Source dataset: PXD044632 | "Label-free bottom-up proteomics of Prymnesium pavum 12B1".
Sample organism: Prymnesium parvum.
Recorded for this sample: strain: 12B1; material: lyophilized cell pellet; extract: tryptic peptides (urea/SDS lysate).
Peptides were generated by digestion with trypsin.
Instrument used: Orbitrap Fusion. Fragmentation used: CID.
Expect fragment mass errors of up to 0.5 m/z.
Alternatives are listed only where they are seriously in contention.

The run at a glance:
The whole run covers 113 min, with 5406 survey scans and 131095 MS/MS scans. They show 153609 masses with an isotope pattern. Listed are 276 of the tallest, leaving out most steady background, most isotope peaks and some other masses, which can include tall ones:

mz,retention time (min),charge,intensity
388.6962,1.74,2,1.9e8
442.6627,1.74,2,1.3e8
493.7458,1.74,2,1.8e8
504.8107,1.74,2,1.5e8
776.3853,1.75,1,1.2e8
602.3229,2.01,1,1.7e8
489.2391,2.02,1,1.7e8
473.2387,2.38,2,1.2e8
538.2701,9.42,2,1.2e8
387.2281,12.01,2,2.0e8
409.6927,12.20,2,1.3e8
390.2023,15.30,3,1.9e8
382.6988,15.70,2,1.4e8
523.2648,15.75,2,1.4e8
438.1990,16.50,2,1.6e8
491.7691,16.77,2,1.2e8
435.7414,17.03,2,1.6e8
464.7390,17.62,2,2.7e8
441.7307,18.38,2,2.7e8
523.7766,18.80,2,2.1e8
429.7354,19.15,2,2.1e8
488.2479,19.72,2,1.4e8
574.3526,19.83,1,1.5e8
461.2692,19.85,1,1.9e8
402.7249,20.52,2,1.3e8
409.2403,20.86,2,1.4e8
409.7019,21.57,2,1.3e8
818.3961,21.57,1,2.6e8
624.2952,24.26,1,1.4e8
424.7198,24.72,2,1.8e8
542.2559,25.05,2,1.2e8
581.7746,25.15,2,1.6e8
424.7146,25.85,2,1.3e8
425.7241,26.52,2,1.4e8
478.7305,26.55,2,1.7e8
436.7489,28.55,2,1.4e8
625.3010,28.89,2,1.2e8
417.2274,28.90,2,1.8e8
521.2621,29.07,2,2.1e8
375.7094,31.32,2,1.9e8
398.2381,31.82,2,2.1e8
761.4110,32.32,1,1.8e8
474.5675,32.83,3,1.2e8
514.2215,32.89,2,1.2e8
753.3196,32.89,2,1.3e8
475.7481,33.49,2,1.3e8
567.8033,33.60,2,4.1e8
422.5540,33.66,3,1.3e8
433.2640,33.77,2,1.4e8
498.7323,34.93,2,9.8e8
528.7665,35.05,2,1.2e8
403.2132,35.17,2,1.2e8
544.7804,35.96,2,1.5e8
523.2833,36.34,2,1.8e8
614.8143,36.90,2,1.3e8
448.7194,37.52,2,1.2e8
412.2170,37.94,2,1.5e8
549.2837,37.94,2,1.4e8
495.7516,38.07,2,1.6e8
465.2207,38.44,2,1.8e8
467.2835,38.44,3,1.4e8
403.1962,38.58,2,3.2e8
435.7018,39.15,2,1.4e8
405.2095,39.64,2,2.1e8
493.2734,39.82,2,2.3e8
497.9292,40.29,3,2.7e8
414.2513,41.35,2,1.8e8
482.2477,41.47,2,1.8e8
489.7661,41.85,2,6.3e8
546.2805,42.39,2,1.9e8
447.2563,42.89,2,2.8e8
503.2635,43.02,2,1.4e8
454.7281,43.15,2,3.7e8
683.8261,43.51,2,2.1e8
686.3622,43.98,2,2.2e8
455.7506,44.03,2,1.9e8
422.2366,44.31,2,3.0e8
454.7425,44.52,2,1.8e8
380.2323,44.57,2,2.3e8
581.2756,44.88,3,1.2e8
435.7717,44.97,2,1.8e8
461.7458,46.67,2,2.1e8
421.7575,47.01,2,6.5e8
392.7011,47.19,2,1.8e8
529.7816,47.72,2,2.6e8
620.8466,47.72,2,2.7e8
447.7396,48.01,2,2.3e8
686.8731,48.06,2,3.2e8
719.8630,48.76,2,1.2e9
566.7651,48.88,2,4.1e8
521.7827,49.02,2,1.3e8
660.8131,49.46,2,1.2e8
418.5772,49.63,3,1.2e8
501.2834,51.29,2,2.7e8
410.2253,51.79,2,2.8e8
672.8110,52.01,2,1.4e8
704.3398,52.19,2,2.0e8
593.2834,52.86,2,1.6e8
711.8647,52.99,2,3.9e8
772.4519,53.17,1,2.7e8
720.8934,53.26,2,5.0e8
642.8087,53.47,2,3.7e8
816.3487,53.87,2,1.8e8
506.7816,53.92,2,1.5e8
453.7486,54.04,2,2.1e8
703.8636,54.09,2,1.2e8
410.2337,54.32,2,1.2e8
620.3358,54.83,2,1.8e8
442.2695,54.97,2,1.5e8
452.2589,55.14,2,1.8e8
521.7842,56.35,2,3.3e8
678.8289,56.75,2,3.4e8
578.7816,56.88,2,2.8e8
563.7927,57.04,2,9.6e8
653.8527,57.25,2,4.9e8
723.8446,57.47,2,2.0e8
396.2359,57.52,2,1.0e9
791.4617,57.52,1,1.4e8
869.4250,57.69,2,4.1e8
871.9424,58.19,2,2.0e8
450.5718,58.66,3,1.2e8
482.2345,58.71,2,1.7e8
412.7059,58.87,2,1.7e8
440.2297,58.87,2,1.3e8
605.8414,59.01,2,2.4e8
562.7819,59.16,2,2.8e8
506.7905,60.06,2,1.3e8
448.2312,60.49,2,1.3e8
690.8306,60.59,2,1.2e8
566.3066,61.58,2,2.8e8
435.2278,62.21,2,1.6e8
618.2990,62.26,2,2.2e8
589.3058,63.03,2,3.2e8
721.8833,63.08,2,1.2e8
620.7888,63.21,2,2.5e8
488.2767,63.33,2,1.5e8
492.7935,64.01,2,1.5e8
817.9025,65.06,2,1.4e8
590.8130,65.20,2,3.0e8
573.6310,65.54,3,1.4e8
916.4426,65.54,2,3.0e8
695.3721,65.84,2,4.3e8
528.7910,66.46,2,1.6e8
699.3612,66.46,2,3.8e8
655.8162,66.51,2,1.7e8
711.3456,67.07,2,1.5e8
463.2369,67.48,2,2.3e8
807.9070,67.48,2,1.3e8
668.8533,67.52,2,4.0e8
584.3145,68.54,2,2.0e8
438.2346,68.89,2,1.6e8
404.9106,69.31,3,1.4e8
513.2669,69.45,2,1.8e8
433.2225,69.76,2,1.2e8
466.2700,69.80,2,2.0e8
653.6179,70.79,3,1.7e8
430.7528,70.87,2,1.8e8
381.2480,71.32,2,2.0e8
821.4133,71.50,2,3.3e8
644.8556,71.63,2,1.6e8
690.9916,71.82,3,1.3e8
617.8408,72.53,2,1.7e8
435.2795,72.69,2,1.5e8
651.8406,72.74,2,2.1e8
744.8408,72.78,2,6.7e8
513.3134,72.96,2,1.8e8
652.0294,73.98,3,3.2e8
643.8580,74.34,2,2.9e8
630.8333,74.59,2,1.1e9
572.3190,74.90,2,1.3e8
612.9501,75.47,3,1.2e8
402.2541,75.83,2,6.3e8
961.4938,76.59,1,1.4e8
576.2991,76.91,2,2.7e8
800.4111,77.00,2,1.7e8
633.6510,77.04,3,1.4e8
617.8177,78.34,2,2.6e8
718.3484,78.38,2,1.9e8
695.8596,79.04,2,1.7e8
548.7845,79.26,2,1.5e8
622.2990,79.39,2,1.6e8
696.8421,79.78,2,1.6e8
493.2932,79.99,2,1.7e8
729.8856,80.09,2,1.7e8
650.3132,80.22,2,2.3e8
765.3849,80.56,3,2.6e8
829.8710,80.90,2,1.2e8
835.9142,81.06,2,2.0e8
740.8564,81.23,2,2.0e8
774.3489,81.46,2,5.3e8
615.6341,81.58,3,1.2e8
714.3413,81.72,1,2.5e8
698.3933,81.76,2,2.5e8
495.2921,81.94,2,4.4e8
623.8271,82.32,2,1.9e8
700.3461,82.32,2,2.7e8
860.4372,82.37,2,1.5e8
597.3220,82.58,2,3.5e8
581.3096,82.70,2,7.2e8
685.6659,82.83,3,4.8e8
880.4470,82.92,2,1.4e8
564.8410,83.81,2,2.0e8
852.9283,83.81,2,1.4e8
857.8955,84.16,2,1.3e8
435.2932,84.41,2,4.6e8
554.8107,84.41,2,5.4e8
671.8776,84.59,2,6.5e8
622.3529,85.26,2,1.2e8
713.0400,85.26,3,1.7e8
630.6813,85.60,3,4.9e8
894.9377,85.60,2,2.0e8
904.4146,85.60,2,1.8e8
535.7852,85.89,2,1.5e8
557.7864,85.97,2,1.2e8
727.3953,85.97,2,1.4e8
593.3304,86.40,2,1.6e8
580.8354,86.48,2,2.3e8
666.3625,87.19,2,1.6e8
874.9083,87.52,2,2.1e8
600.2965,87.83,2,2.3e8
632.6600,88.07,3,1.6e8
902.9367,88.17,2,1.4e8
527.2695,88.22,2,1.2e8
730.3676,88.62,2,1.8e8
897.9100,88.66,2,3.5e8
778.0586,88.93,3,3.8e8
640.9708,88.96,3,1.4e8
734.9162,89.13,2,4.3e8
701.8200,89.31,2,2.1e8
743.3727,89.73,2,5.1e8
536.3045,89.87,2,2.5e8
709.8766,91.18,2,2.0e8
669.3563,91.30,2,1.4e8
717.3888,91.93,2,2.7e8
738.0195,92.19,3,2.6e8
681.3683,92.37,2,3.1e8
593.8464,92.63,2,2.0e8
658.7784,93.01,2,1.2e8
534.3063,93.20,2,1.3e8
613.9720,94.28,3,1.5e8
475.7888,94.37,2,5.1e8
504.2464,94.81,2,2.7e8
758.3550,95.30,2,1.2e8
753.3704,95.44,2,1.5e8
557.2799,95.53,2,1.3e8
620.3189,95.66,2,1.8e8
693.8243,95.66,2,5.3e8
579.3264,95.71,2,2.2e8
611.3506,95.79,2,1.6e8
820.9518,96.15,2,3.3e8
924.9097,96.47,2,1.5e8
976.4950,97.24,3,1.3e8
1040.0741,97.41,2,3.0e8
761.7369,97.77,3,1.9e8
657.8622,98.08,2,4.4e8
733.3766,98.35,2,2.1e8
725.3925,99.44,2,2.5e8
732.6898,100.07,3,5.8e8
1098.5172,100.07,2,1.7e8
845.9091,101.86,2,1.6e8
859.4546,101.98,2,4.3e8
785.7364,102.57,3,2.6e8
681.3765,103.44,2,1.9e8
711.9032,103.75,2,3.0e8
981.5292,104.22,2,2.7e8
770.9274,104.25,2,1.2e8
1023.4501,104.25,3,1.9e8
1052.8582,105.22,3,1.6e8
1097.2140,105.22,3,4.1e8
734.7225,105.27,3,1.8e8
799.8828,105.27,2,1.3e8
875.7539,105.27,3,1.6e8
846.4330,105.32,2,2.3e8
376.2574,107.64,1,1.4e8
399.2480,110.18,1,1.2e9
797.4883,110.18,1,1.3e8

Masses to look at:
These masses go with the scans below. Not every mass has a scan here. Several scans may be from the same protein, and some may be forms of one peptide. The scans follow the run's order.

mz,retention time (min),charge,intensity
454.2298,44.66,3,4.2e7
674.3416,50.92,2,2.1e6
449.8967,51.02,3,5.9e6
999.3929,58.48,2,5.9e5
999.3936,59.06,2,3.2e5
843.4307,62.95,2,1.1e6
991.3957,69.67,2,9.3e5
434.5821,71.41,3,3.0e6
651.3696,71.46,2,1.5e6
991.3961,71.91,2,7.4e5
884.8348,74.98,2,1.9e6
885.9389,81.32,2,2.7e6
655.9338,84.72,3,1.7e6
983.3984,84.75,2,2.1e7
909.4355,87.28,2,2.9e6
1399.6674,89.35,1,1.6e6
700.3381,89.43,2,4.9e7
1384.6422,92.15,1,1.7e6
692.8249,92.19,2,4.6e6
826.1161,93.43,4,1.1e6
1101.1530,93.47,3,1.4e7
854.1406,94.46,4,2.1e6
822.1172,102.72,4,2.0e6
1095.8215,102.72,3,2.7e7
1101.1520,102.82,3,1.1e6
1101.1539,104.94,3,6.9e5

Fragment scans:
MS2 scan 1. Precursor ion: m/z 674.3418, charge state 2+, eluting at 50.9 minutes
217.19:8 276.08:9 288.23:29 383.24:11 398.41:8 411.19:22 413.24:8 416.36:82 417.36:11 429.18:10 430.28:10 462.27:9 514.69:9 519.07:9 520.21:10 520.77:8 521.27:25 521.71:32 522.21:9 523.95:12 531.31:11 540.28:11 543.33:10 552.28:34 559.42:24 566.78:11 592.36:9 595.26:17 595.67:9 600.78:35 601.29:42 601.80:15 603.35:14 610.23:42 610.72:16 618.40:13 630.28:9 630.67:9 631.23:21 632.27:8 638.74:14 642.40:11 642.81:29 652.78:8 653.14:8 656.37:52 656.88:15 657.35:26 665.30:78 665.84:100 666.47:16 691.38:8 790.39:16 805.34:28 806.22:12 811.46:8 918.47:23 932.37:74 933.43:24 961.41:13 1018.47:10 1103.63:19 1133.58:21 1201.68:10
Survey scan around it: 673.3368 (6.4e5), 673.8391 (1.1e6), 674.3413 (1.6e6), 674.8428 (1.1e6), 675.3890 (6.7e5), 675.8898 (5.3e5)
Best hit: FPGQLNC(cam)DLRK
Posterior probability: 99%
Competing matches: none in contention
From: Tubulin beta chain (AB1Y20_011413, A0AB34ILT0)
Annotated peaks: 217.19 is a2 | 413.24 is b4-NH3 | 416.36 is y3 | 417.36 is y3 iso1 | 430.28 is b4 | 523.95 is y8(2+) | 531.31 is y4 | 543.33 is b5 | 552.28 is y9(2+) | 600.78 is y10(2+) | 665.30 is precursor-H2O(2+) | 691.38 is y5 | 805.34 is y6 | 806.22 is y6 iso1 | 918.47 is y7 | 932.37 is b8 | 933.43 is b8 iso1 | 1103.63 is y9 | 1201.68 is b10

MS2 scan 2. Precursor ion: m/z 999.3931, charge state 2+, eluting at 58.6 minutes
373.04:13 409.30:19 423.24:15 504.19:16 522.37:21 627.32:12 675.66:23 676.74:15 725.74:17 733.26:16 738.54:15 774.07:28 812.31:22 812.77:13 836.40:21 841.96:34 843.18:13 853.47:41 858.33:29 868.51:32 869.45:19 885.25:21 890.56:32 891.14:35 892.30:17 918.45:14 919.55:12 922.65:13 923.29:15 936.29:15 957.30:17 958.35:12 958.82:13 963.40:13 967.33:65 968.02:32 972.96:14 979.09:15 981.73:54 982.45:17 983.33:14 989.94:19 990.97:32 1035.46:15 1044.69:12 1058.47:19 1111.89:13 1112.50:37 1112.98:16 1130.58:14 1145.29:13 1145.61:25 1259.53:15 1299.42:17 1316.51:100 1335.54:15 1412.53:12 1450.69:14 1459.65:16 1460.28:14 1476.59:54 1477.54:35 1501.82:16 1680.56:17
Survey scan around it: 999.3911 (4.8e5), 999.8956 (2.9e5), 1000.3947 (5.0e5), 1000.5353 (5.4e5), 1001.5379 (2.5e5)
Best hit: MSVGFC(cam)GNSTC(cam)M(ox)QEVM(ox)K
Posterior probability: 99%
Competing matches: none in contention
From: Tubulin beta chain (AB1Y20_011413, A0AB34ILT0)
Annotated peaks: 504.19 is b5-H2O or y4-H2O | 522.37 is y4 or b5 | 812.31 is y13(2+) | 836.40 is b8-NH3 | 853.47 is b8 | 890.56 is y15(2+) | 923.29 is b9-NH3 | 957.30 is y7 | 958.35 is y7 iso1 | 1058.47 is y8 | 1145.61 is y9 | 1259.53 is y10 | 1316.51 is y11 | 1459.65 is b13-NH3 or y12-NH3 | 1476.59 is y12 | 1477.54 is y12 iso1 | 1680.56 is y14

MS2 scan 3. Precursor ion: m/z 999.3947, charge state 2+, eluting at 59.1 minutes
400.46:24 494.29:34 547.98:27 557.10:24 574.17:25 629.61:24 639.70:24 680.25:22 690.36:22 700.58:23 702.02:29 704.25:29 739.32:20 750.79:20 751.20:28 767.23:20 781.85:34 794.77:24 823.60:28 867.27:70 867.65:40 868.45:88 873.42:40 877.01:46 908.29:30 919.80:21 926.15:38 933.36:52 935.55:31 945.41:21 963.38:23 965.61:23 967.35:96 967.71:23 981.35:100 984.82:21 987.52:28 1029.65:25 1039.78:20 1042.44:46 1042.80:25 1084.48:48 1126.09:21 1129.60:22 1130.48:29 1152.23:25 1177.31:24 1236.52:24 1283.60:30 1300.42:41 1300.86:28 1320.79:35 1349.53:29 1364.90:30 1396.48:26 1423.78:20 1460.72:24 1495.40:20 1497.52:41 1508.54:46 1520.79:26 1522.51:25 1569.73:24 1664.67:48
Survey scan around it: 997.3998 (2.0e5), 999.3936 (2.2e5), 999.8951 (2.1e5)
Best hit: M(ox)SVGFC(cam)GNSTC(cam)M(ox)QEVMK
Posterior probability: 60%
Competing matches: M(ox)SVGFC(cam)GNSTC(cam)MQEVM(ox)K (prob. 35%)
The peaks do not settle the modification site.
From: Tubulin beta chain (AB1Y20_011413, A0AB34ILT0)
Annotated peaks (top candidate): 680.25 is b6-H2O | 926.15 is y16(2+) | 1042.44 is y8 | 1129.60 is y9 | 1283.60 is y11-NH3 | 1300.42 is y11 | 1460.72 is y12 | 1664.67 is y14

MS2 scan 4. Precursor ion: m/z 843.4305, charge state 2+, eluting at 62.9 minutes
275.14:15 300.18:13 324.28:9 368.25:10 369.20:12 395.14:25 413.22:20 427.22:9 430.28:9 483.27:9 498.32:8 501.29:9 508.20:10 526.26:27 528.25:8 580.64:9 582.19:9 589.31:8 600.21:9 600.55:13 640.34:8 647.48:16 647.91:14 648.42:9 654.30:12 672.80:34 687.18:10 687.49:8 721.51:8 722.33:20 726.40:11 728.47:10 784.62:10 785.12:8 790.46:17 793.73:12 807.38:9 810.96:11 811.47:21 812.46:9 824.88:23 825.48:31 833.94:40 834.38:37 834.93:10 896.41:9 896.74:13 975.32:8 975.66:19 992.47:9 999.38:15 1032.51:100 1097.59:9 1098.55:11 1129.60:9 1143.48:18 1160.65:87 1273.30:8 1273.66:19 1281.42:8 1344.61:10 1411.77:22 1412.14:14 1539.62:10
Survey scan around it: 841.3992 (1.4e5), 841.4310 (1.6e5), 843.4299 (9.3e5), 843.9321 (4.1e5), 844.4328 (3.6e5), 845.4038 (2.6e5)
Best hit: EIVAIQGGQCGNQIGAK
Posterior probability: 99%
Competing matches: none in contention
From: Tubulin beta chain (AB1Y20_011413, A0AB34ILT0)
Annotated peaks: 275.14 is y3 | 324.28 is b3-H2O | 395.14 is b4-H2O | 413.22 is b4 | 526.26 is b5 | 654.30 is b6 | 672.80 is y14(2+) | 687.18 is y7 | 722.33 is y15(2+) | 790.46 is y8 | 833.94 is precursor-H2O(2+) | 896.41 is b9 | 975.66 is y10 | 999.38 is b10 | 1032.51 is y11 | 1143.48 is y12-NH3 | 1160.65 is y12 | 1273.66 is y13 | 1281.42 is b13-NH3 | 1344.61 is y14 | 1411.77 is b14 | 1539.62 is b16

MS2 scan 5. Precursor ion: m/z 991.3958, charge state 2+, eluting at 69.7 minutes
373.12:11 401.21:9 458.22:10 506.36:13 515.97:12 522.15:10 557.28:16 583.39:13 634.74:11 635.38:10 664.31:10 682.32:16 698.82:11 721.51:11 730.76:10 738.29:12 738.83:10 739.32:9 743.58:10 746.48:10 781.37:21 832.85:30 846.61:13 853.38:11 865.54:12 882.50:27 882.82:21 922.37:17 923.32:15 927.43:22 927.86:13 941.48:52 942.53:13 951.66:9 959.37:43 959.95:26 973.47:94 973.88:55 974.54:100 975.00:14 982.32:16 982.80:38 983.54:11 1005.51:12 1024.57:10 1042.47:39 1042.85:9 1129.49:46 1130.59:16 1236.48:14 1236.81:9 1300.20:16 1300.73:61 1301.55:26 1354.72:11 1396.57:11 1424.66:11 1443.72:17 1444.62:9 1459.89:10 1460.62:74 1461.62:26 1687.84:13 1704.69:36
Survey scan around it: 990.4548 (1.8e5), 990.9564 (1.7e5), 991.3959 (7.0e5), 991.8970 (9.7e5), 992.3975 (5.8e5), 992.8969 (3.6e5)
Against scan 2, the neutral mass is about 15.99 Da lighter. Shared peaks include that scan's b8. Shifted by that mass: that scan's y7 to 941.48, y8 to 1042.47, y9 to 1129.49, y11 to 1300.73, y12 to 1460.62.
Best hit: MSVGFC(cam)GNSTC(cam)M(ox)QEVMK
Posterior probability: 98%
Competing matches: none in contention
From: Tubulin beta chain (AB1Y20_011413, A0AB34ILT0)
Annotated peaks: 506.36 is y4 | 522.15 is b5 or y8(2+) | 664.31 is b6-H2O | 682.32 is b6 | 730.76 is y12(2+) | 739.32 is b7 | 781.37 is y6 | 832.85 is y14(2+) | 853.38 is b8 | 882.50 is y15(2+) | 922.37 is b9-H2O | 941.48 is y7 | 942.53 is y7 iso1 | 982.80 is precursor-H2O(2+) | 1042.47 is y8 | 1129.49 is y9 | 1130.59 is y9 iso1 | 1300.73 is y11 | 1301.55 is y11 iso1 | 1460.62 is y12 | 1461.62 is y12 iso1 | 1704.69 is b15

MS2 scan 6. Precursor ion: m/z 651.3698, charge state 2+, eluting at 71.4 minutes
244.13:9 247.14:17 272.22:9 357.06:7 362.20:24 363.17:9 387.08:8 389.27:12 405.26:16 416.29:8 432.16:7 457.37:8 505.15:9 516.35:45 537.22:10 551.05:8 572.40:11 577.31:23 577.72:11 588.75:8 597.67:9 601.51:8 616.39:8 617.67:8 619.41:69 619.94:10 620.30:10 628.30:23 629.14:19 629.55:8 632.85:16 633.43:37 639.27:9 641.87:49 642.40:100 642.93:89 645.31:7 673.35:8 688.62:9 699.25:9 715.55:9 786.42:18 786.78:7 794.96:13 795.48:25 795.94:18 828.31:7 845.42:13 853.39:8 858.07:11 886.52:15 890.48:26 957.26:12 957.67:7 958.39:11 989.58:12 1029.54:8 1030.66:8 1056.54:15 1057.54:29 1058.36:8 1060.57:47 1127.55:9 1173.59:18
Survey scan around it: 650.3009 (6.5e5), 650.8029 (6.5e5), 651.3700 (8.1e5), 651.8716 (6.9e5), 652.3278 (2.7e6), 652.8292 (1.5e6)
Best hit: KLAVNM(ox)IPFPR
Posterior probability: 99%
Competing matches: none in contention
From: Tubulin beta chain (AB1Y20_011413, A0AB34ILT0)
Annotated peaks: 272.22 is y2 | 516.35 is y4 | 642.40 is precursor-H2O(2+) | 645.31 is a6 | 673.35 is b6 | 786.42 is b7 | 890.48 is y7 | 989.58 is y8 | 1060.57 is y9 | 1127.55 is b10 | 1173.59 is y10

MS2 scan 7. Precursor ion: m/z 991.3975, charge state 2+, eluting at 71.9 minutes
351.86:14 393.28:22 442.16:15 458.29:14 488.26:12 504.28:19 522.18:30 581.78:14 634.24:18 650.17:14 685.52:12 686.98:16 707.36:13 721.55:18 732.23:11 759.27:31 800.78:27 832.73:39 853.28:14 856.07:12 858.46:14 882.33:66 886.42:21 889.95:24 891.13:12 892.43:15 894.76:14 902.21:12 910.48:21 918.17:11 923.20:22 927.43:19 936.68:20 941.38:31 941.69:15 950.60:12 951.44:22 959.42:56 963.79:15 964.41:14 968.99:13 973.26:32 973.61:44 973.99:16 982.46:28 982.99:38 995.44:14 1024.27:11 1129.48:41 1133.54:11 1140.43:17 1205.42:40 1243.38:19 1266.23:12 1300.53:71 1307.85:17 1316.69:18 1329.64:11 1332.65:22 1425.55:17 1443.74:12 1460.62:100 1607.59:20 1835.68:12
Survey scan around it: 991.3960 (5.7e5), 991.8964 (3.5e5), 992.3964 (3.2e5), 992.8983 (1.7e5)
Same precursor as scan 5, but 2 min later. A modification may sit on another residue here, which would move the fragments between the two sites. Recurring here: scan 5's b8, y7, y9, y11, y12, y14(2+) and y15(2+).
Best hit: MSVGFC(cam)GNSTC(cam)MQEVM(ox)K
Posterior probability: 75%
Competing matches: MSVGFC(cam)GNSTC(cam)M(ox)QEVMK (prob. 25%)
The peaks do not settle the modification site.
From: Tubulin beta chain (AB1Y20_011413, A0AB34ILT0)
Annotated peaks (top candidate): 393.28 is y3 | 504.28 is b5-H2O or y4-H2O | 522.18 is y4 or b5 | 650.17 is y5 | 832.73 is y14(2+) | 853.28 is b8 | 882.33 is y15(2+) | 923.20 is b9-NH3 or y7-H2O | 941.38 is y7 | 982.46 is precursor-H2O(2+) | 1024.27 is b10-NH3 or y8-H2O | 1129.48 is y9 | 1243.38 is y10 | 1300.53 is y11 | 1332.65 is b12 | 1460.62 is y12 | 1607.59 is y13 | 1835.68 is b16

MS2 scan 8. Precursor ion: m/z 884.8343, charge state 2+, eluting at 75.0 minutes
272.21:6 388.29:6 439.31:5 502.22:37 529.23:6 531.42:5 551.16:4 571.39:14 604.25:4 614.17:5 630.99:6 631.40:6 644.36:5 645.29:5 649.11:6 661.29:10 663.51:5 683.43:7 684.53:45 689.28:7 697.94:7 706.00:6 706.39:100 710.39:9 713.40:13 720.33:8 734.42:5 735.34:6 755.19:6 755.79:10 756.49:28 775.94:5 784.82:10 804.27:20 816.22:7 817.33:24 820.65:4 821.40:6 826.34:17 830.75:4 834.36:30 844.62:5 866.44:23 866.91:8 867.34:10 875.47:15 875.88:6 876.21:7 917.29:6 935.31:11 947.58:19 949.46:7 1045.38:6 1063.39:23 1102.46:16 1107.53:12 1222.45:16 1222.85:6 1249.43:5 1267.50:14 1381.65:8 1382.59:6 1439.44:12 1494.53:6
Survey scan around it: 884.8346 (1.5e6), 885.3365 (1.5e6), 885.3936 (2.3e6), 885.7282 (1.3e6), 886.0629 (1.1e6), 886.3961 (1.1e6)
Best hit: EAEGC(cam)DC(cam)LQGFNMTH
Posterior probability: 99%
Competing matches: none in contention
From: Tubulin beta chain (AB1Y20_011413, A0AB34ILT0)
Annotated peaks: 388.29 is y3 | 502.22 is y4 | 529.23 is b5-H2O | 631.40 is y5-H2O | 689.28 is y6-NH3 | 706.39 is y6 | 720.33 is y12(2+) | 784.82 is y13(2+) | 804.27 is b7-H2O | 817.33 is y7-NH3 | 834.36 is y7 | 875.88 is precursor-H2O(2+) | 917.29 is b8-H2O | 935.31 is b8 | 947.58 is y8 | 1045.38 is b9-H2O | 1063.39 is b9 | 1102.46 is b10-H2O | 1107.53 is y9 | 1222.45 is y10 | 1249.43 is b11-H2O | 1267.50 is b11 | 1381.65 is b12 | 1439.44 is y12 | 1494.53 is b13-H2O

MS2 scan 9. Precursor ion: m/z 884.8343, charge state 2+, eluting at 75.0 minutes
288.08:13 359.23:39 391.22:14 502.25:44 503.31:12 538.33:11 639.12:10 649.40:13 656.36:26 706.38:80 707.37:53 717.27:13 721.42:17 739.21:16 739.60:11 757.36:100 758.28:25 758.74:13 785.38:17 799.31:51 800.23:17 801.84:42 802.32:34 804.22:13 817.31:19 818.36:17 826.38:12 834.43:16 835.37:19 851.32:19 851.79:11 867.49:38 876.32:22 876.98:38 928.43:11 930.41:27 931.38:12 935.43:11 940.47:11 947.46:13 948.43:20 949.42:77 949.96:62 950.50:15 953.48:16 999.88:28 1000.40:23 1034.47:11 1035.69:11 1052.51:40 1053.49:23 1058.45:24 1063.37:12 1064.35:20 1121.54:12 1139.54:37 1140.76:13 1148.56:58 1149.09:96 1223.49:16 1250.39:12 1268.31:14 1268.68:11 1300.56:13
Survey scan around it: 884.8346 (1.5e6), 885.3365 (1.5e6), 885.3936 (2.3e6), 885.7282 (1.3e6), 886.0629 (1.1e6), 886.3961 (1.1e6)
The same precursor as scan 8 and at about the same time. Recurring here: scan 8's b8, b9, y4, y6, y7 and y8.
Best hit: EAEGC(cam)DC(cam)LQGFNMTH
Posterior probability: 85%
Competing matches: none in contention
From: Tubulin beta chain (AB1Y20_011413, A0AB34ILT0)
Annotated peaks: 359.23 is a4 | 502.25 is y4 | 503.31 is y4 iso1 | 649.40 is y5 | 706.38 is y6 | 804.22 is b7-H2O | 817.31 is y7-NH3 | 834.43 is y7 | 930.41 is y8-NH3 | 931.38 is y8-NH3 iso1 | 935.43 is b8 | 947.46 is y8 | 1063.37 is b9 | 1250.39 is b11-NH3

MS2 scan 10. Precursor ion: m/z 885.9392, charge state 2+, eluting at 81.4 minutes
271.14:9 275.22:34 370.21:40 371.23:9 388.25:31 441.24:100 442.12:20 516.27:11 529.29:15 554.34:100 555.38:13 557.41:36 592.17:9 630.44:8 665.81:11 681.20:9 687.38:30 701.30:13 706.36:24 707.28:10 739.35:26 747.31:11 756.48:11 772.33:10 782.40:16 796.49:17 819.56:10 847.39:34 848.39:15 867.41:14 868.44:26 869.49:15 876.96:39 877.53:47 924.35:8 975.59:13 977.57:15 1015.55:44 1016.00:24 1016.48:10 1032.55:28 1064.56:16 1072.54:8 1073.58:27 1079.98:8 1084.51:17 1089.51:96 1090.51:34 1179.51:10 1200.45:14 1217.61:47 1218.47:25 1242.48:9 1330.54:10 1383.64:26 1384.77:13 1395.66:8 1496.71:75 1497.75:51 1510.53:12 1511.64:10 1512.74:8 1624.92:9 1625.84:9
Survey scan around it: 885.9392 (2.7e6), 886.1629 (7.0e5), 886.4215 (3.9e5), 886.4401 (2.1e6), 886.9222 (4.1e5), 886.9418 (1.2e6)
Compared with scan 4, this peptide measures about 85.02 Da heavier. The peaks in common include scan 4's y3 and y7. Shifted by that mass: that scan's b6 to 739.35 (b7 here), b10 to 1084.51, b14 to 1496.71, b16 to 1624.92.
Best hit: (fo)-EIVAIQGGQC(cam)GNQIGAK
Posterior probability: 90%
Competing matches: none in contention
From: Tubulin beta chain (AB1Y20_011413, A0AB34ILT0)
Annotated peaks: 271.14 is b2 | 275.22 is y3 | 370.21 is b3 | 388.25 is y4 | 441.24 is b4 | 442.12 is b4 iso1 | 516.27 is y5 | 554.34 is b5 | 555.38 is b5 iso1 | 630.44 is y6 | 665.81 is y13(2+) | 687.38 is y7 | 701.30 is y14(2+) | 739.35 is b7 | 796.49 is b8 | 847.39 is y8 | 848.39 is y8 iso1 | 876.96 is precursor-H2O(2+) | 924.35 is b9 | 975.59 is y9 | 1032.55 is y10 | 1072.54 is y11-NH3 | 1084.51 is b10 | 1089.51 is y11 | 1090.51 is y11 iso1 | 1217.61 is y12 | 1218.47 is y12 iso1 | 1330.54 is y13 | 1383.64 is b13 | 1384.77 is b13 iso1 | 1496.71 is b14 | 1497.75 is b14 iso1 | 1624.92 is b16 | 1625.84 is b16 iso1

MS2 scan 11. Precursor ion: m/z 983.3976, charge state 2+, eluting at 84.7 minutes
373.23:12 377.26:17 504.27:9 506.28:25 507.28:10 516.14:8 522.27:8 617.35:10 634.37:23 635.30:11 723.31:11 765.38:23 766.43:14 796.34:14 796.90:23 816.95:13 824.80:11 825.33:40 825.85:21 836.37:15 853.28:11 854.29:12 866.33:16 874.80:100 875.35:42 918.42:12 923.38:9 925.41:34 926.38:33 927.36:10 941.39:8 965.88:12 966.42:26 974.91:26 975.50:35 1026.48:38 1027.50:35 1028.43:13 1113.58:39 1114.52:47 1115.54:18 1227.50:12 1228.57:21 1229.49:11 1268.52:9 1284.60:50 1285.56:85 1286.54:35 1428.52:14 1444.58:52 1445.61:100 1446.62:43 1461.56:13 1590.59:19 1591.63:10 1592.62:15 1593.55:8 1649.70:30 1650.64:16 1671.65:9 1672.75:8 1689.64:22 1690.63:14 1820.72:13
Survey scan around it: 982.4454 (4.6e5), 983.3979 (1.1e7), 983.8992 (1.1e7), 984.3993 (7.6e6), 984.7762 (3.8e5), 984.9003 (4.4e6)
Relative to scan 5, the neutral mass is about 16.00 Da lighter. The peaks in common include that scan's b8 and y4. Shifted by that mass: scan 5's y6 to 765.38, y7 to 925.41, y8 to 1026.48, y9 to 1113.58, y11 to 1284.60.
Best hit: MSVGFC(cam)GNSTC(cam)MQEVMK
Posterior probability: 99%
Competing matches: none in contention
From: Tubulin beta chain (AB1Y20_011413, A0AB34ILT0)
Annotated peaks: 377.26 is y3 | 504.27 is b5-H2O | 506.28 is y4 | 507.28 is y4 iso1 | 522.27 is b5 | 617.35 is y5-NH3 | 634.37 is y5 | 635.30 is y5 iso1 | 765.38 is y6 | 766.43 is y6 iso1 | 796.34 is y13(2+) | 824.80 is y14(2+) | 836.37 is b8-NH3 | 853.28 is b8 | 874.80 is y15(2+) | 923.38 is b9-NH3 | 925.41 is y7 | 1026.48 is y8 | 1113.58 is y9 | 1227.50 is y10 | 1284.60 is y11 | 1444.58 is y12 | 1591.63 is y13 | 1671.65 is b15-NH3 | 1672.75 is b15-NH3 iso1

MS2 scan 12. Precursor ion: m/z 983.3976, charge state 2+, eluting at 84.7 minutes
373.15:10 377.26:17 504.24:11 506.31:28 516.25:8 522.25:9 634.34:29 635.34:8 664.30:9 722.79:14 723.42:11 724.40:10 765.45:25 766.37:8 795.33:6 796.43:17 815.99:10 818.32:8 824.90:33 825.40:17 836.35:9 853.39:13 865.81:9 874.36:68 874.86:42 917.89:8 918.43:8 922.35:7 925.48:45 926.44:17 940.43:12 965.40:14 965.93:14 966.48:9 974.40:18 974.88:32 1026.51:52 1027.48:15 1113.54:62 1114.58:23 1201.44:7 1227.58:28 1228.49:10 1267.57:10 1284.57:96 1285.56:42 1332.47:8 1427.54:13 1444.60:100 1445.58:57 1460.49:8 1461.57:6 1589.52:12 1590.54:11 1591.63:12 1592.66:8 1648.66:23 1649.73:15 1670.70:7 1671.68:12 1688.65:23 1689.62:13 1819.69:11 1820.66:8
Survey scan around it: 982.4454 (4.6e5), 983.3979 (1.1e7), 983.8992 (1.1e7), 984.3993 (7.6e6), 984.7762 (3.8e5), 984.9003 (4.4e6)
The same precursor as scan 11 and at about the same time. Shared peaks include scan 11's y9, y10, y11, y12, y13, y13(2+), y14(2+) and y15(2+).
Best hit: MSVGFC(cam)GNSTC(cam)MQEVMK
Posterior probability: 99%
Competing matches: none in contention
From: Tubulin beta chain (AB1Y20_011413, A0AB34ILT0)
Annotated peaks: 377.26 is y3 | 504.24 is b5-H2O | 506.31 is y4 | 522.25 is b5 | 634.34 is y5 | 635.34 is y5 iso1 | 664.30 is b6-H2O | 722.79 is y12(2+) | 765.45 is y6 | 766.37 is y6 iso1 | 796.43 is y13(2+) | 815.99 is y14-H2O(2+) | 824.90 is y14(2+) | 836.35 is b8-NH3 | 853.39 is b8 | 874.36 is y15(2+) | 917.89 is y16(2+) | 922.35 is b9-H2O | 925.48 is y7 | 926.44 is y7 iso1 | 940.43 is b9 | 974.88 is precursor-H2O(2+) | 1026.51 is y8 | 1027.48 is y8 iso1 | 1113.54 is y9 | 1114.58 is y9 iso1 | 1201.44 is b11 | 1227.58 is y10 | 1228.49 is y10 iso1 | 1267.57 is y11-NH3 | 1284.57 is y11 | 1285.56 is y11 iso1 | 1332.47 is b12 | 1427.54 is y12-NH3 | 1444.60 is y12 | 1445.58 is y12 iso1 | 1460.49 is b13 | 1461.57 is b13 iso1 | 1589.52 is b14 | 1590.54 is b14 iso1 | 1591.63 is y13 | 1592.66 is y13 iso1 | 1648.66 is y14 | 1649.73 is y14 iso1 | 1670.70 is b15-H2O | 1671.68 is b15-NH3 | 1688.65 is b15 | 1689.62 is b15 iso1 | 1819.69 is b16 | 1820.66 is b16 iso1

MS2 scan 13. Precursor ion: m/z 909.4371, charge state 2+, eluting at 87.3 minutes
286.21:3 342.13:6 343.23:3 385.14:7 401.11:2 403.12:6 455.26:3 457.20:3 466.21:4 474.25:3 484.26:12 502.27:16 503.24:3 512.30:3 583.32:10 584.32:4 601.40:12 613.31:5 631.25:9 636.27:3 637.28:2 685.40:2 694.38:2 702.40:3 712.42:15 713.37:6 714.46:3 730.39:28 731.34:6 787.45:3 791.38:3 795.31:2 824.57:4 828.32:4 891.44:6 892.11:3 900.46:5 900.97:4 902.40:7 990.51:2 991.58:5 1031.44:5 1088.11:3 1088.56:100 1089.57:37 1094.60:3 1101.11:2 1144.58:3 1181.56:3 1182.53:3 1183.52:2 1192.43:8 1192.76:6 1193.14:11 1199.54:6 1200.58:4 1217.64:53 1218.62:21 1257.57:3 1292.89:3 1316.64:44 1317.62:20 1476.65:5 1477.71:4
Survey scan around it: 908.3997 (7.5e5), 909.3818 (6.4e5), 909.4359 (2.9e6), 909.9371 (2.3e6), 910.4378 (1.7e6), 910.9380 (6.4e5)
Best hit: VSDTVVEPYNC(cam)VLSVH
Posterior probability: 99%
Competing matches: none in contention
From: Tubulin beta chain (AB1Y20_011413, A0AB34ILT0)
Annotated peaks: 342.13 is y3 | 385.14 is b4-H2O | 403.12 is b4 | 455.26 is y4 | 474.25 is a5 | 484.26 is b5-H2O | 502.27 is b5 | 503.24 is b5 iso1 | 583.32 is b6-H2O | 601.40 is b6 | 702.40 is a7 | 712.42 is b7-H2O | 730.39 is b7 | 731.34 is b7 iso1 | 828.32 is y7 | 900.46 is precursor-H2O(2+) | 990.51 is b9 | 991.58 is y8 | 1088.56 is y9 | 1089.57 is y9 iso1 | 1199.54 is y10-H2O | 1217.64 is y10 | 1218.62 is y10 iso1 | 1316.64 is y11 | 1317.62 is y11 iso1 | 1476.65 is b13 | 1477.71 is b13 iso1

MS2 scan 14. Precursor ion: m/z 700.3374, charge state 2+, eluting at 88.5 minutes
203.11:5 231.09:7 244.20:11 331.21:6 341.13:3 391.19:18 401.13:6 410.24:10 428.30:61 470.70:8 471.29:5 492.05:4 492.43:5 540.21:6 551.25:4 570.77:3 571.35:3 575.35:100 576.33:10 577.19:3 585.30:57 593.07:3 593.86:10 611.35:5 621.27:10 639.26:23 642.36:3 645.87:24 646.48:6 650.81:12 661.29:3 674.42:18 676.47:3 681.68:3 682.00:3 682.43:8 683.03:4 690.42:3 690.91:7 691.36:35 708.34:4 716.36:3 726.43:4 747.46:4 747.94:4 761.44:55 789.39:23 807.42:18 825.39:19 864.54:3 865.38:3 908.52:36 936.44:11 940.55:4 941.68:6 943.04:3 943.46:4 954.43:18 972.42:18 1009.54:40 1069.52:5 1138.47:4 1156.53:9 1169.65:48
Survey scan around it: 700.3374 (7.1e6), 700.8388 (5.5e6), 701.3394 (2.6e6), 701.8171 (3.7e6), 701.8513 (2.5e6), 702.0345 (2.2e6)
Best hit: VMC(cam)TFSVFPSPK
Posterior probability: 99%
Competing matches: none in contention
From: Tubulin beta chain (AB1Y20_011413, A0AB34ILT0)
Annotated peaks: 203.11 is a2 | 231.09 is b2 | 244.20 is y2 | 331.21 is y3 | 391.19 is b3 | 410.24 is y4-H2O | 428.30 is y4 | 575.35 is y5 | 576.33 is y5 iso1 | 585.30 is y10(2+) | 611.35 is a5 | 621.27 is b5-H2O | 639.26 is b5 | 650.81 is y11(2+) | 674.42 is y6 | 691.36 is precursor-H2O(2+) | 708.34 is b6-H2O | 726.43 is b6 | 761.44 is y7 | 807.42 is b7-H2O | 825.39 is b7 | 908.52 is y8 | 954.43 is b8-H2O | 972.42 is b8 | 1009.54 is y9 | 1069.52 is b9 | 1138.47 is b10-H2O | 1156.53 is b10 | 1169.65 is y10

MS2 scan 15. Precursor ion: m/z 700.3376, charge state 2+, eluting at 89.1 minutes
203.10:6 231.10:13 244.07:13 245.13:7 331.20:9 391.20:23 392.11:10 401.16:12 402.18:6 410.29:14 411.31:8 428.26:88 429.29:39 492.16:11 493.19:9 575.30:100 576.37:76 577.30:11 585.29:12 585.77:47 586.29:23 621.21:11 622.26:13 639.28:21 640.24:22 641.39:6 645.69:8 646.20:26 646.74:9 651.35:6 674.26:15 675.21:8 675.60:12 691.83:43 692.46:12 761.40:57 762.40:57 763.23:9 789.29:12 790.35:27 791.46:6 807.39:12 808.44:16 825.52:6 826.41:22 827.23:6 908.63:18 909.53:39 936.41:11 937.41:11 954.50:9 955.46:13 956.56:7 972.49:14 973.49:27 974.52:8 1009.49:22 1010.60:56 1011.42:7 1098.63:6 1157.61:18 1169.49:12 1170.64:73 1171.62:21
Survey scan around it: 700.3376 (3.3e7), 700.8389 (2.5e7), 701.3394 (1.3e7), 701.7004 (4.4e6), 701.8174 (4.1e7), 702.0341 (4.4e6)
Same precursor as scan 14. Shared peaks include scan 14's y4, y5, y6, y7, y8, y9, y10 and y10(2+).
Best hit: VMC(cam)TFSVFPSPK
Posterior probability: 99%
Competing matches: none in contention
From: Tubulin beta chain (AB1Y20_011413, A0AB34ILT0)
Annotated peaks: 203.10 is a2 | 231.10 is b2 | 244.07 is y2 | 331.20 is y3 | 391.20 is b3 | 410.29 is y4-H2O | 428.26 is y4 | 492.16 is b4 | 575.30 is y5 | 585.77 is y10(2+) | 621.21 is b5-H2O | 639.28 is b5 | 674.26 is y6 | 675.21 is y6 iso1 | 761.40 is y7 | 807.39 is b7-H2O | 825.52 is b7 | 908.63 is y8 | 954.50 is b8-H2O | 972.49 is b8 | 1009.49 is y9 | 1169.49 is y10

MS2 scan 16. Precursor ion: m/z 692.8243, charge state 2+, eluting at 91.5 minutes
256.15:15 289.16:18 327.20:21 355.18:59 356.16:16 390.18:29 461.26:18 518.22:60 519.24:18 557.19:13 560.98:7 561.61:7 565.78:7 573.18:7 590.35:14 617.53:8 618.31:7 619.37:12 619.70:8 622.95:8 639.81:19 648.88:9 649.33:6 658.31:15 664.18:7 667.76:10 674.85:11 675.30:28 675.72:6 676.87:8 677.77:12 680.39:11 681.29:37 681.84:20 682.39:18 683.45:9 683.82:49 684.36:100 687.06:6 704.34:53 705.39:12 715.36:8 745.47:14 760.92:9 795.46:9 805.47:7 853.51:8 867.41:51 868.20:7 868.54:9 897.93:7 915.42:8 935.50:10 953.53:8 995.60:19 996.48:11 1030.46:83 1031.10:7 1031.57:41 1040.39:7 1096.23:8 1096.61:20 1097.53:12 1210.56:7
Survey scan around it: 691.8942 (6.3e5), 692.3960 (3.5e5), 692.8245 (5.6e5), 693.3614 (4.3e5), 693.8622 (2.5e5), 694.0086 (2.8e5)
Best hit: (fo)-INVYYNEATGGR
Posterior probability: 90%
Competing matches: none in contention
From: Tubulin beta chain (AB1Y20_011413, A0AB34ILT0)
Annotated peaks: 256.15 is b2 | 289.16 is y3 | 327.20 is a3 | 355.18 is b3 | 356.16 is b3 iso1 | 390.18 is y4 | 461.26 is y5 | 518.22 is b4 | 519.24 is b4 iso1 | 573.18 is y6-NH3 | 590.35 is y6 | 664.18 is b5-NH3 | 681.29 is b5 | 683.82 is precursor-H2O(2+) | 704.34 is y7 | 705.39 is y7 iso1 | 795.46 is b6 | 867.41 is y8 | 995.60 is b8 | 996.48 is b8 iso1 | 1030.46 is y9 | 1096.61 is b9 | 1097.53 is b9 iso1 | 1210.56 is b11

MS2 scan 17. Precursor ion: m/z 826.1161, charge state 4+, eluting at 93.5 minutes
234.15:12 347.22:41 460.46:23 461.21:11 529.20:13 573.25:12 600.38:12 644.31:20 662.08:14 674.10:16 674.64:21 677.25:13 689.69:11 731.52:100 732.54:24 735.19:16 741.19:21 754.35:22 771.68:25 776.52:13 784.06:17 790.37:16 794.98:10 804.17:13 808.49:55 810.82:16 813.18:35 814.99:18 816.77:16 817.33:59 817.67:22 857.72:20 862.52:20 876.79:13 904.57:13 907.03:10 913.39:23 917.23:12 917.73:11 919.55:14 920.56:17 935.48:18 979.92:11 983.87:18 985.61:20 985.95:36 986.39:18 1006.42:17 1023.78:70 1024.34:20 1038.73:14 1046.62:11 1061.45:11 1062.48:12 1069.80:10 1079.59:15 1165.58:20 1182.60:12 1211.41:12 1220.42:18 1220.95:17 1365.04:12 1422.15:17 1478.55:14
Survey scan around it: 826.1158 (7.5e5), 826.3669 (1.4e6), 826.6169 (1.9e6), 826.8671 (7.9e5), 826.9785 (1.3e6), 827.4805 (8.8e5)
Best hit: EAEGC(cam)DC(cam)LQGFNM(ox)THSLGGGTGSGMGTLLISK
Posterior probability: 85%
Competing matches: EAEGC(cam)DC(cam)LQGFNMTHSLGGGTGSGM(ox)GTLLISK (prob. 5%)
The peaks do not settle the modification site.
From: Tubulin beta chain (AB1Y20_011413, A0AB34ILT0)
Annotated peaks (top candidate): 234.15 is y2 | 347.22 is y3 | 460.46 is y4 | 529.20 is b5-H2O | 573.25 is y5 | 644.31 is b6-H2O | 674.64 is y6 | 731.52 is y7 | 732.54 is y7 iso1 | 862.52 is y8 | 919.55 is y9 | 935.48 is b8 | 983.87 is b17(2+) | 1006.42 is y10 | 1069.80 is b20(2+) | 1220.95 is b24(2+) | 1365.04 is b27(2+)

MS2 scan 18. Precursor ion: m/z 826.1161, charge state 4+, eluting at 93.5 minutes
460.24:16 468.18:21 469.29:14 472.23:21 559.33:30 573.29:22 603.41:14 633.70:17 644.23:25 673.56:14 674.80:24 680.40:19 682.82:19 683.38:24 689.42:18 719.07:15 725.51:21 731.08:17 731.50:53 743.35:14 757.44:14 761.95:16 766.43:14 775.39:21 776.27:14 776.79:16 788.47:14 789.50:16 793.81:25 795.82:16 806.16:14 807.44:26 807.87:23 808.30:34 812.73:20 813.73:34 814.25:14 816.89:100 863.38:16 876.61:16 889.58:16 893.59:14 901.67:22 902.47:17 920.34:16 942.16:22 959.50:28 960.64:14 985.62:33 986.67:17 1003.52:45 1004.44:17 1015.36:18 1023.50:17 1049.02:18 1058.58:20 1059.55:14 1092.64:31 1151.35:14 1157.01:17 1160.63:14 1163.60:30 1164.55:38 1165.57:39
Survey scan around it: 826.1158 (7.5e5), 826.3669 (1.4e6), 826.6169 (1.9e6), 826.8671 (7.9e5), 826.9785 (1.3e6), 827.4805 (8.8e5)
The same precursor as scan 17 and at about the same time. A modification may sit on another residue here, which would move the fragments between the two sites. Recurring here: that scan's y4, y5 and y7.
Best hit: EAEGC(cam)DC(cam)LQGFNMTHSLGGGTGSGM(ox)GTLLISK
Posterior probability: 60%
Competing matches: EAEGC(cam)DC(cam)LQGFNM(ox)THSLGGGTGSGMGTLLISK (prob. 25%)
The peaks do not settle the modification site.
From: Tubulin beta chain (AB1Y20_011413, A0AB34ILT0)
Annotated peaks (top candidate): 460.24 is y4 | 573.29 is y5 | 644.23 is b6-H2O | 731.50 is y7

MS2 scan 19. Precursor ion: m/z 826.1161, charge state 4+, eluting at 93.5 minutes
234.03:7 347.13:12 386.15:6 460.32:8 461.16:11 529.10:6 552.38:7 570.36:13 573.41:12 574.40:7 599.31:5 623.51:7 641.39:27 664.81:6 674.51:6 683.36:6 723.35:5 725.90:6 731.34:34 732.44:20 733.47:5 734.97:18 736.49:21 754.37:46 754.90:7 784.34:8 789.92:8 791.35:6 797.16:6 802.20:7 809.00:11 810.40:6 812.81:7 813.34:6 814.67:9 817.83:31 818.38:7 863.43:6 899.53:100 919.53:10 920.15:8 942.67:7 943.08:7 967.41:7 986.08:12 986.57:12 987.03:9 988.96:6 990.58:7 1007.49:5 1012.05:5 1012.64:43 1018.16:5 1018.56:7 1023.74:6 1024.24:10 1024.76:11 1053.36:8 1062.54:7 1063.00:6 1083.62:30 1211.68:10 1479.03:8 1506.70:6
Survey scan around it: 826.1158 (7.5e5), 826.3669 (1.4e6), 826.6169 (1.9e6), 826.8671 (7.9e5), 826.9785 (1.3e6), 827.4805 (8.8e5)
The same precursor as scan 17 and at about the same time. The peaks in common include that scan's y2, y3, y4, y5, y6, y7 and y9.
Best hit: EAEGC(cam)DC(cam)LQGFNM(ox)THSLGGGTGSGMGTLLISK
Posterior probability: 65%
Competing matches: EAEGC(cam)DC(cam)LQGFNMTHSLGGGTGSGM(ox)GTLLISK (prob. 25%)
The peaks do not settle the modification site.
From: Tubulin beta chain (AB1Y20_011413, A0AB34ILT0)
Annotated peaks (top candidate): 234.03 is y2 | 347.13 is y3 | 460.32 is y4 | 529.10 is b5-H2O | 573.41 is y5 | 641.39 is y20(3+) | 674.51 is y6 | 731.34 is y7 | 732.44 is y7 iso1 | 919.53 is y9 | 1012.64 is b18(2+) | 1018.16 is y21(2+) | 1211.68 is b24-H2O(2+)

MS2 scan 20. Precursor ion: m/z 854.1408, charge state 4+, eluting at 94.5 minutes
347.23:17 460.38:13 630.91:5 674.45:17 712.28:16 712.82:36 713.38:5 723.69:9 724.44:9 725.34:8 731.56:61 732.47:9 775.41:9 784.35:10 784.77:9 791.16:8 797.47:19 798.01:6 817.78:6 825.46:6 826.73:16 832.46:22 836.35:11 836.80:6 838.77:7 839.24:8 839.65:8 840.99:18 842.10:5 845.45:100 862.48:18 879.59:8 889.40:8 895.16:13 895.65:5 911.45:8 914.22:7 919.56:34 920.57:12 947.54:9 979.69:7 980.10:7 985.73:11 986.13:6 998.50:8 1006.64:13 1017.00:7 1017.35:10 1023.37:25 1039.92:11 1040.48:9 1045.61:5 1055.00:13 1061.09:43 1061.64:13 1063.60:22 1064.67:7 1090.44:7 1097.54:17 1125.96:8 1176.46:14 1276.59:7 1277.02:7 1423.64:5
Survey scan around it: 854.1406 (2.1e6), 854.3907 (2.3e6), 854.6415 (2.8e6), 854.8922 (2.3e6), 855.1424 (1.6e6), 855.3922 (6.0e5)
Compared with scan 17, this peptide measures about 112.10 Da heavier. Shared peaks include that scan's y3, y4, y6, y7, y8, y9 and y10. Moved by the same mass, divided by the ion's charge: that scan's b17(2+) to 1039.92 (b18(2+) here), b20(2+) to 1125.96 (b21(2+) here), b24(2+) to 1276.59 (b25(2+) here).
Best hit: KEAEGC(cam)DC(cam)LQGFNMTHSLGGGTGSGMGTLLISK
Posterior probability: 99%
Competing matches: none in contention
From: Tubulin beta chain (AB1Y20_011413, A0AB34ILT0)
Annotated peaks: 347.23 is y3 | 460.38 is y4 | 674.45 is y6 | 712.82 is b19(3+) | 731.56 is y7 | 732.47 is y7 iso1 | 784.35 is b22(3+) or y24(3+) | 832.46 is b24(3+) | 845.45 is y8-NH3 or b25-H2O(3+) | 862.48 is y8 | 895.16 is b26(3+) | 919.56 is y9 | 920.57 is y9 iso1 | 985.73 is b29(3+) | 1006.64 is y10 | 1023.37 is b30(3+) or y30-H2O(3+) | 1039.92 is b18(2+) | 1045.61 is y11-H2O | 1061.09 is b31(3+) | 1063.60 is y11 | 1064.67 is y11 iso1 | 1125.96 is b21(2+) | 1176.46 is y24(2+) or b22(2+) | 1276.59 is b25(2+)

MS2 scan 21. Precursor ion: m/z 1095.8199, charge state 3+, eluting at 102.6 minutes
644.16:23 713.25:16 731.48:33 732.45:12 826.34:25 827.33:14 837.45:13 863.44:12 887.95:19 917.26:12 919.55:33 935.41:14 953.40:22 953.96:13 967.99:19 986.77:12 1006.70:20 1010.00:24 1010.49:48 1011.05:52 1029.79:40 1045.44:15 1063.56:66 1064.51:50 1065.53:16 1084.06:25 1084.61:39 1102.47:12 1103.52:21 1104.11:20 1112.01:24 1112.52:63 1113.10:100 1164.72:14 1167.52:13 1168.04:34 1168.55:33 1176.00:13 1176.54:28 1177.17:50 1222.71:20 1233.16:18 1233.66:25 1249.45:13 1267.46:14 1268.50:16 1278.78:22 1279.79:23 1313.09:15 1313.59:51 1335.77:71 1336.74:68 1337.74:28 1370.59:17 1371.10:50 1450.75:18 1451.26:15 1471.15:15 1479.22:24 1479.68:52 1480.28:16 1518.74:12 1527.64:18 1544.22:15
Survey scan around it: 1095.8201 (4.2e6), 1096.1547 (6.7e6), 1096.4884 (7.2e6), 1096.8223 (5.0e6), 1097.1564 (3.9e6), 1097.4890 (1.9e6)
Against scan 17, the neutral mass is about 16.00 Da lighter. Recurring here: that scan's b8, y7, y9 and y10.
Best hit: EAEGC(cam)DC(cam)LQGFNMTHSLGGGTGSGMGTLLISK
Posterior probability: 90%
Competing matches: none in contention
From: Tubulin beta chain (AB1Y20_011413, A0AB34ILT0)
Annotated peaks: 731.48 is y7 | 732.45 is y7 iso1 | 887.95 is y19(2+) | 919.55 is y9 | 935.41 is b8 | 1006.70 is y10 | 1010.49 is y21(2+) | 1063.56 is y11 | 1064.51 is y11 iso1 | 1112.01 is b21(2+) or y23(2+) | 1164.72 is y12 | 1249.45 is b11-H2O | 1267.46 is b11 | 1278.78 is y14 | 1335.77 is y15 | 1336.74 is y15 iso1

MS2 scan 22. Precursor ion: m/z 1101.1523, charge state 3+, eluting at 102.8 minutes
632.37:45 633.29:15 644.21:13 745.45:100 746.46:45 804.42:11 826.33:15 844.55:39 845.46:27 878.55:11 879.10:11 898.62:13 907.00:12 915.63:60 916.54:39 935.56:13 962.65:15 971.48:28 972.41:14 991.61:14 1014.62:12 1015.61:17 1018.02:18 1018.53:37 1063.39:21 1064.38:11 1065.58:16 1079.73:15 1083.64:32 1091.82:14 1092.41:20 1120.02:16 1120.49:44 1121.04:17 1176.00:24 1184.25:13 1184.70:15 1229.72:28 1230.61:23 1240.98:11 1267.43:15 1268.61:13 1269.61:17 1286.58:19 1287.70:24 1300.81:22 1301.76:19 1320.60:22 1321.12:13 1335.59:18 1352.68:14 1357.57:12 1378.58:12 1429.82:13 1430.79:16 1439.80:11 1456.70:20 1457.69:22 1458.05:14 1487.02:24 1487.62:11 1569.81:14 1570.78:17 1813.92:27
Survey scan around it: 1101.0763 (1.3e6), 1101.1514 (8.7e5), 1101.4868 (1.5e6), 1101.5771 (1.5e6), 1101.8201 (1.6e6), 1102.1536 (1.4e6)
Compared with scan 21, the neutral mass is about 16.00 Da heavier. The peaks in common include that scan's b11. Moved by the same mass, divided by the ion's charge: that scan's y9 to 935.56, y11 to 1079.73, y21(2+) to 1018.02.
Best hit: EAEGC(cam)DC(cam)LQGFNMTHSLGGGTGSGM(ox)GTLLISK
Posterior probability: 85%
Competing matches: none in contention
From: Tubulin beta chain (AB1Y20_011413, A0AB34ILT0)
Annotated peaks: 644.21 is b6-H2O | 844.55 is y18(2+) | 878.55 is y8 | 935.56 is y9 | 991.61 is y29(3+) | 1018.02 is y21(2+) | 1063.39 is b9 | 1064.38 is b9 iso1 | 1079.73 is y11 | 1091.82 is y22(2+) | 1092.41 is a10 | 1120.02 is y23(2+) | 1184.25 is y24(2+) or b23(2+) | 1240.98 is y25(2+) | 1267.43 is b11 | 1268.61 is b11 iso1 | 1320.60 is y26(2+) | 1378.58 is y27(2+) | 1458.05 is y28(2+) | 1487.02 is y29(2+)

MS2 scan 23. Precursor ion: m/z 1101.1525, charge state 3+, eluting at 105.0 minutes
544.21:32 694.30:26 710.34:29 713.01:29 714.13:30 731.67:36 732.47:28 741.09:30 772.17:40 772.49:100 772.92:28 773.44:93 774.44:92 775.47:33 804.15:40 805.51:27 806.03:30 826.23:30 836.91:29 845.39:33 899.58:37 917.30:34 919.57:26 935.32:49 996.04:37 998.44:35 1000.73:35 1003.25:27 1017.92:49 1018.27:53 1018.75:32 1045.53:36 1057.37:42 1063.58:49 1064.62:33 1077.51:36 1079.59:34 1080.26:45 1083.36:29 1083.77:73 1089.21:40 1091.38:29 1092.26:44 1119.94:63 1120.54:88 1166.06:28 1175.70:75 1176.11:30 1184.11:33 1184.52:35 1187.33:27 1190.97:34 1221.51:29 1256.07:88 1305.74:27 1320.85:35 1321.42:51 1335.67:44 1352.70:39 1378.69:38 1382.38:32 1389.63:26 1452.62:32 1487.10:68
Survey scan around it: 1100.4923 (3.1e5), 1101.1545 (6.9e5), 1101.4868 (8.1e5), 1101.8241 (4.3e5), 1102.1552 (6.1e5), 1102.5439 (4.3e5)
The same neutral mass as scan 17, in a different charge state, but 12 min later. The peaks in common include that scan's b8, y7 and y9.
Best hit: EAEGC(cam)DC(cam)LQGFNM(ox)THSLGGGTGSGMGTLLISK
Posterior probability: 90%
Competing matches: none in contention
From: Tubulin beta chain (AB1Y20_011413, A0AB34ILT0)
Annotated peaks: 731.67 is y7 | 836.91 is y18(2+) | 919.57 is y9 | 935.32 is b8 | 1018.27 is y21(2+) | 1063.58 is y11 | 1064.62 is y11 iso1 | 1091.38 is y22(2+) | 1119.94 is b21(2+) or y23(2+) | 1184.52 is y24(2+) | 1221.51 is y13 | 1305.74 is b26-H2O(2+) | 1320.85 is y26(2+) | 1335.67 is y15 | 1487.10 is y29(2+)

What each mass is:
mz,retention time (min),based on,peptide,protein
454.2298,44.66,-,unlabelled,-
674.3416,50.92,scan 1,FPGQLNC(cam)DLRK,Tubulin beta chain (A0AB34ILT0)
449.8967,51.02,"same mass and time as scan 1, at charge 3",FPGQLNC(cam)DLRK,Tubulin beta chain (A0AB34ILT0)
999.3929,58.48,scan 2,MSVGFC(cam)GNSTC(cam)M(ox)QEVM(ox)K,Tubulin beta chain (A0AB34ILT0)
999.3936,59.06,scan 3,M(ox)SVGFC(cam)GNSTC(cam)M(ox)QEVMK (site uncertain),Tubulin beta chain (A0AB34ILT0)
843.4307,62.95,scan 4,EIVAIQGGQCGNQIGAK,Tubulin beta chain (A0AB34ILT0)
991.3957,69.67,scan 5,MSVGFC(cam)GNSTC(cam)M(ox)QEVMK,Tubulin beta chain (A0AB34ILT0)
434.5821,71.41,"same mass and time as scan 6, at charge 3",KLAVNM(ox)IPFPR,Tubulin beta chain (A0AB34ILT0)
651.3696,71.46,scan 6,KLAVNM(ox)IPFPR,Tubulin beta chain (A0AB34ILT0)
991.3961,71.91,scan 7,MSVGFC(cam)GNSTC(cam)MQEVM(ox)K (site uncertain),Tubulin beta chain (A0AB34ILT0)
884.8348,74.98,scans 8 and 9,EAEGC(cam)DC(cam)LQGFNMTH,Tubulin beta chain (A0AB34ILT0)
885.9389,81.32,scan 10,(fo)-EIVAIQGGQC(cam)GNQIGAK,Tubulin beta chain (A0AB34ILT0)
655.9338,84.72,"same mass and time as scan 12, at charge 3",MSVGFC(cam)GNSTC(cam)MQEVMK,Tubulin beta chain (A0AB34ILT0)
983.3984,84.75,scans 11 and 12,MSVGFC(cam)GNSTC(cam)MQEVMK,Tubulin beta chain (A0AB34ILT0)
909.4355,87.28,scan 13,VSDTVVEPYNC(cam)VLSVH,Tubulin beta chain (A0AB34ILT0)
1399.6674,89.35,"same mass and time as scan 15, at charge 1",VMC(cam)TFSVFPSPK,Tubulin beta chain (A0AB34ILT0)
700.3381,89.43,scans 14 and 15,VMC(cam)TFSVFPSPK,Tubulin beta chain (A0AB34ILT0)
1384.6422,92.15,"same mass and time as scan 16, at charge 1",(fo)-INVYYNEATGGR,Tubulin beta chain (A0AB34ILT0)
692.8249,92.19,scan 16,(fo)-INVYYNEATGGR,Tubulin beta chain (A0AB34ILT0)
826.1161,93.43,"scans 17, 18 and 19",EAEGC(cam)DC(cam)LQGFNM(ox)THSLGGGTGSGMGTLLISK (site uncertain),Tubulin beta chain (A0AB34ILT0)
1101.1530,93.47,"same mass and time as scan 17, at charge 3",EAEGC(cam)DC(cam)LQGFNM(ox)THSLGGGTGSGMGTLLISK (site uncertain),Tubulin beta chain (A0AB34ILT0)
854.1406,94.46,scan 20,KEAEGC(cam)DC(cam)LQGFNMTHSLGGGTGSGMGTLLISK,Tubulin beta chain (A0AB34ILT0)
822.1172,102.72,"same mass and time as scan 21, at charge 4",EAEGC(cam)DC(cam)LQGFNMTHSLGGGTGSGMGTLLISK,Tubulin beta chain (A0AB34ILT0)
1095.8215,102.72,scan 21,EAEGC(cam)DC(cam)LQGFNMTHSLGGGTGSGMGTLLISK,Tubulin beta chain (A0AB34ILT0)
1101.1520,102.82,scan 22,EAEGC(cam)DC(cam)LQGFNMTHSLGGGTGSGM(ox)GTLLISK,Tubulin beta chain (A0AB34ILT0)
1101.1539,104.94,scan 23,EAEGC(cam)DC(cam)LQGFNM(ox)THSLGGGTGSGMGTLLISK,Tubulin beta chain (A0AB34ILT0)

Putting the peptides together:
- Scans 1, 2, 3, 4, 5, 6, 7, 8, 9, 10, 11, 12, 13, 14, 15, 16, 17, 18, 19, 20, 21, 22 and 23: 10 peptides of Tubulin beta chain (AB1Y20_011413, A0AB34ILT0). These scans cover residues 3-19, 47-58, 122-154, 163-190, 242-262 and 363-379 of its 444 residues.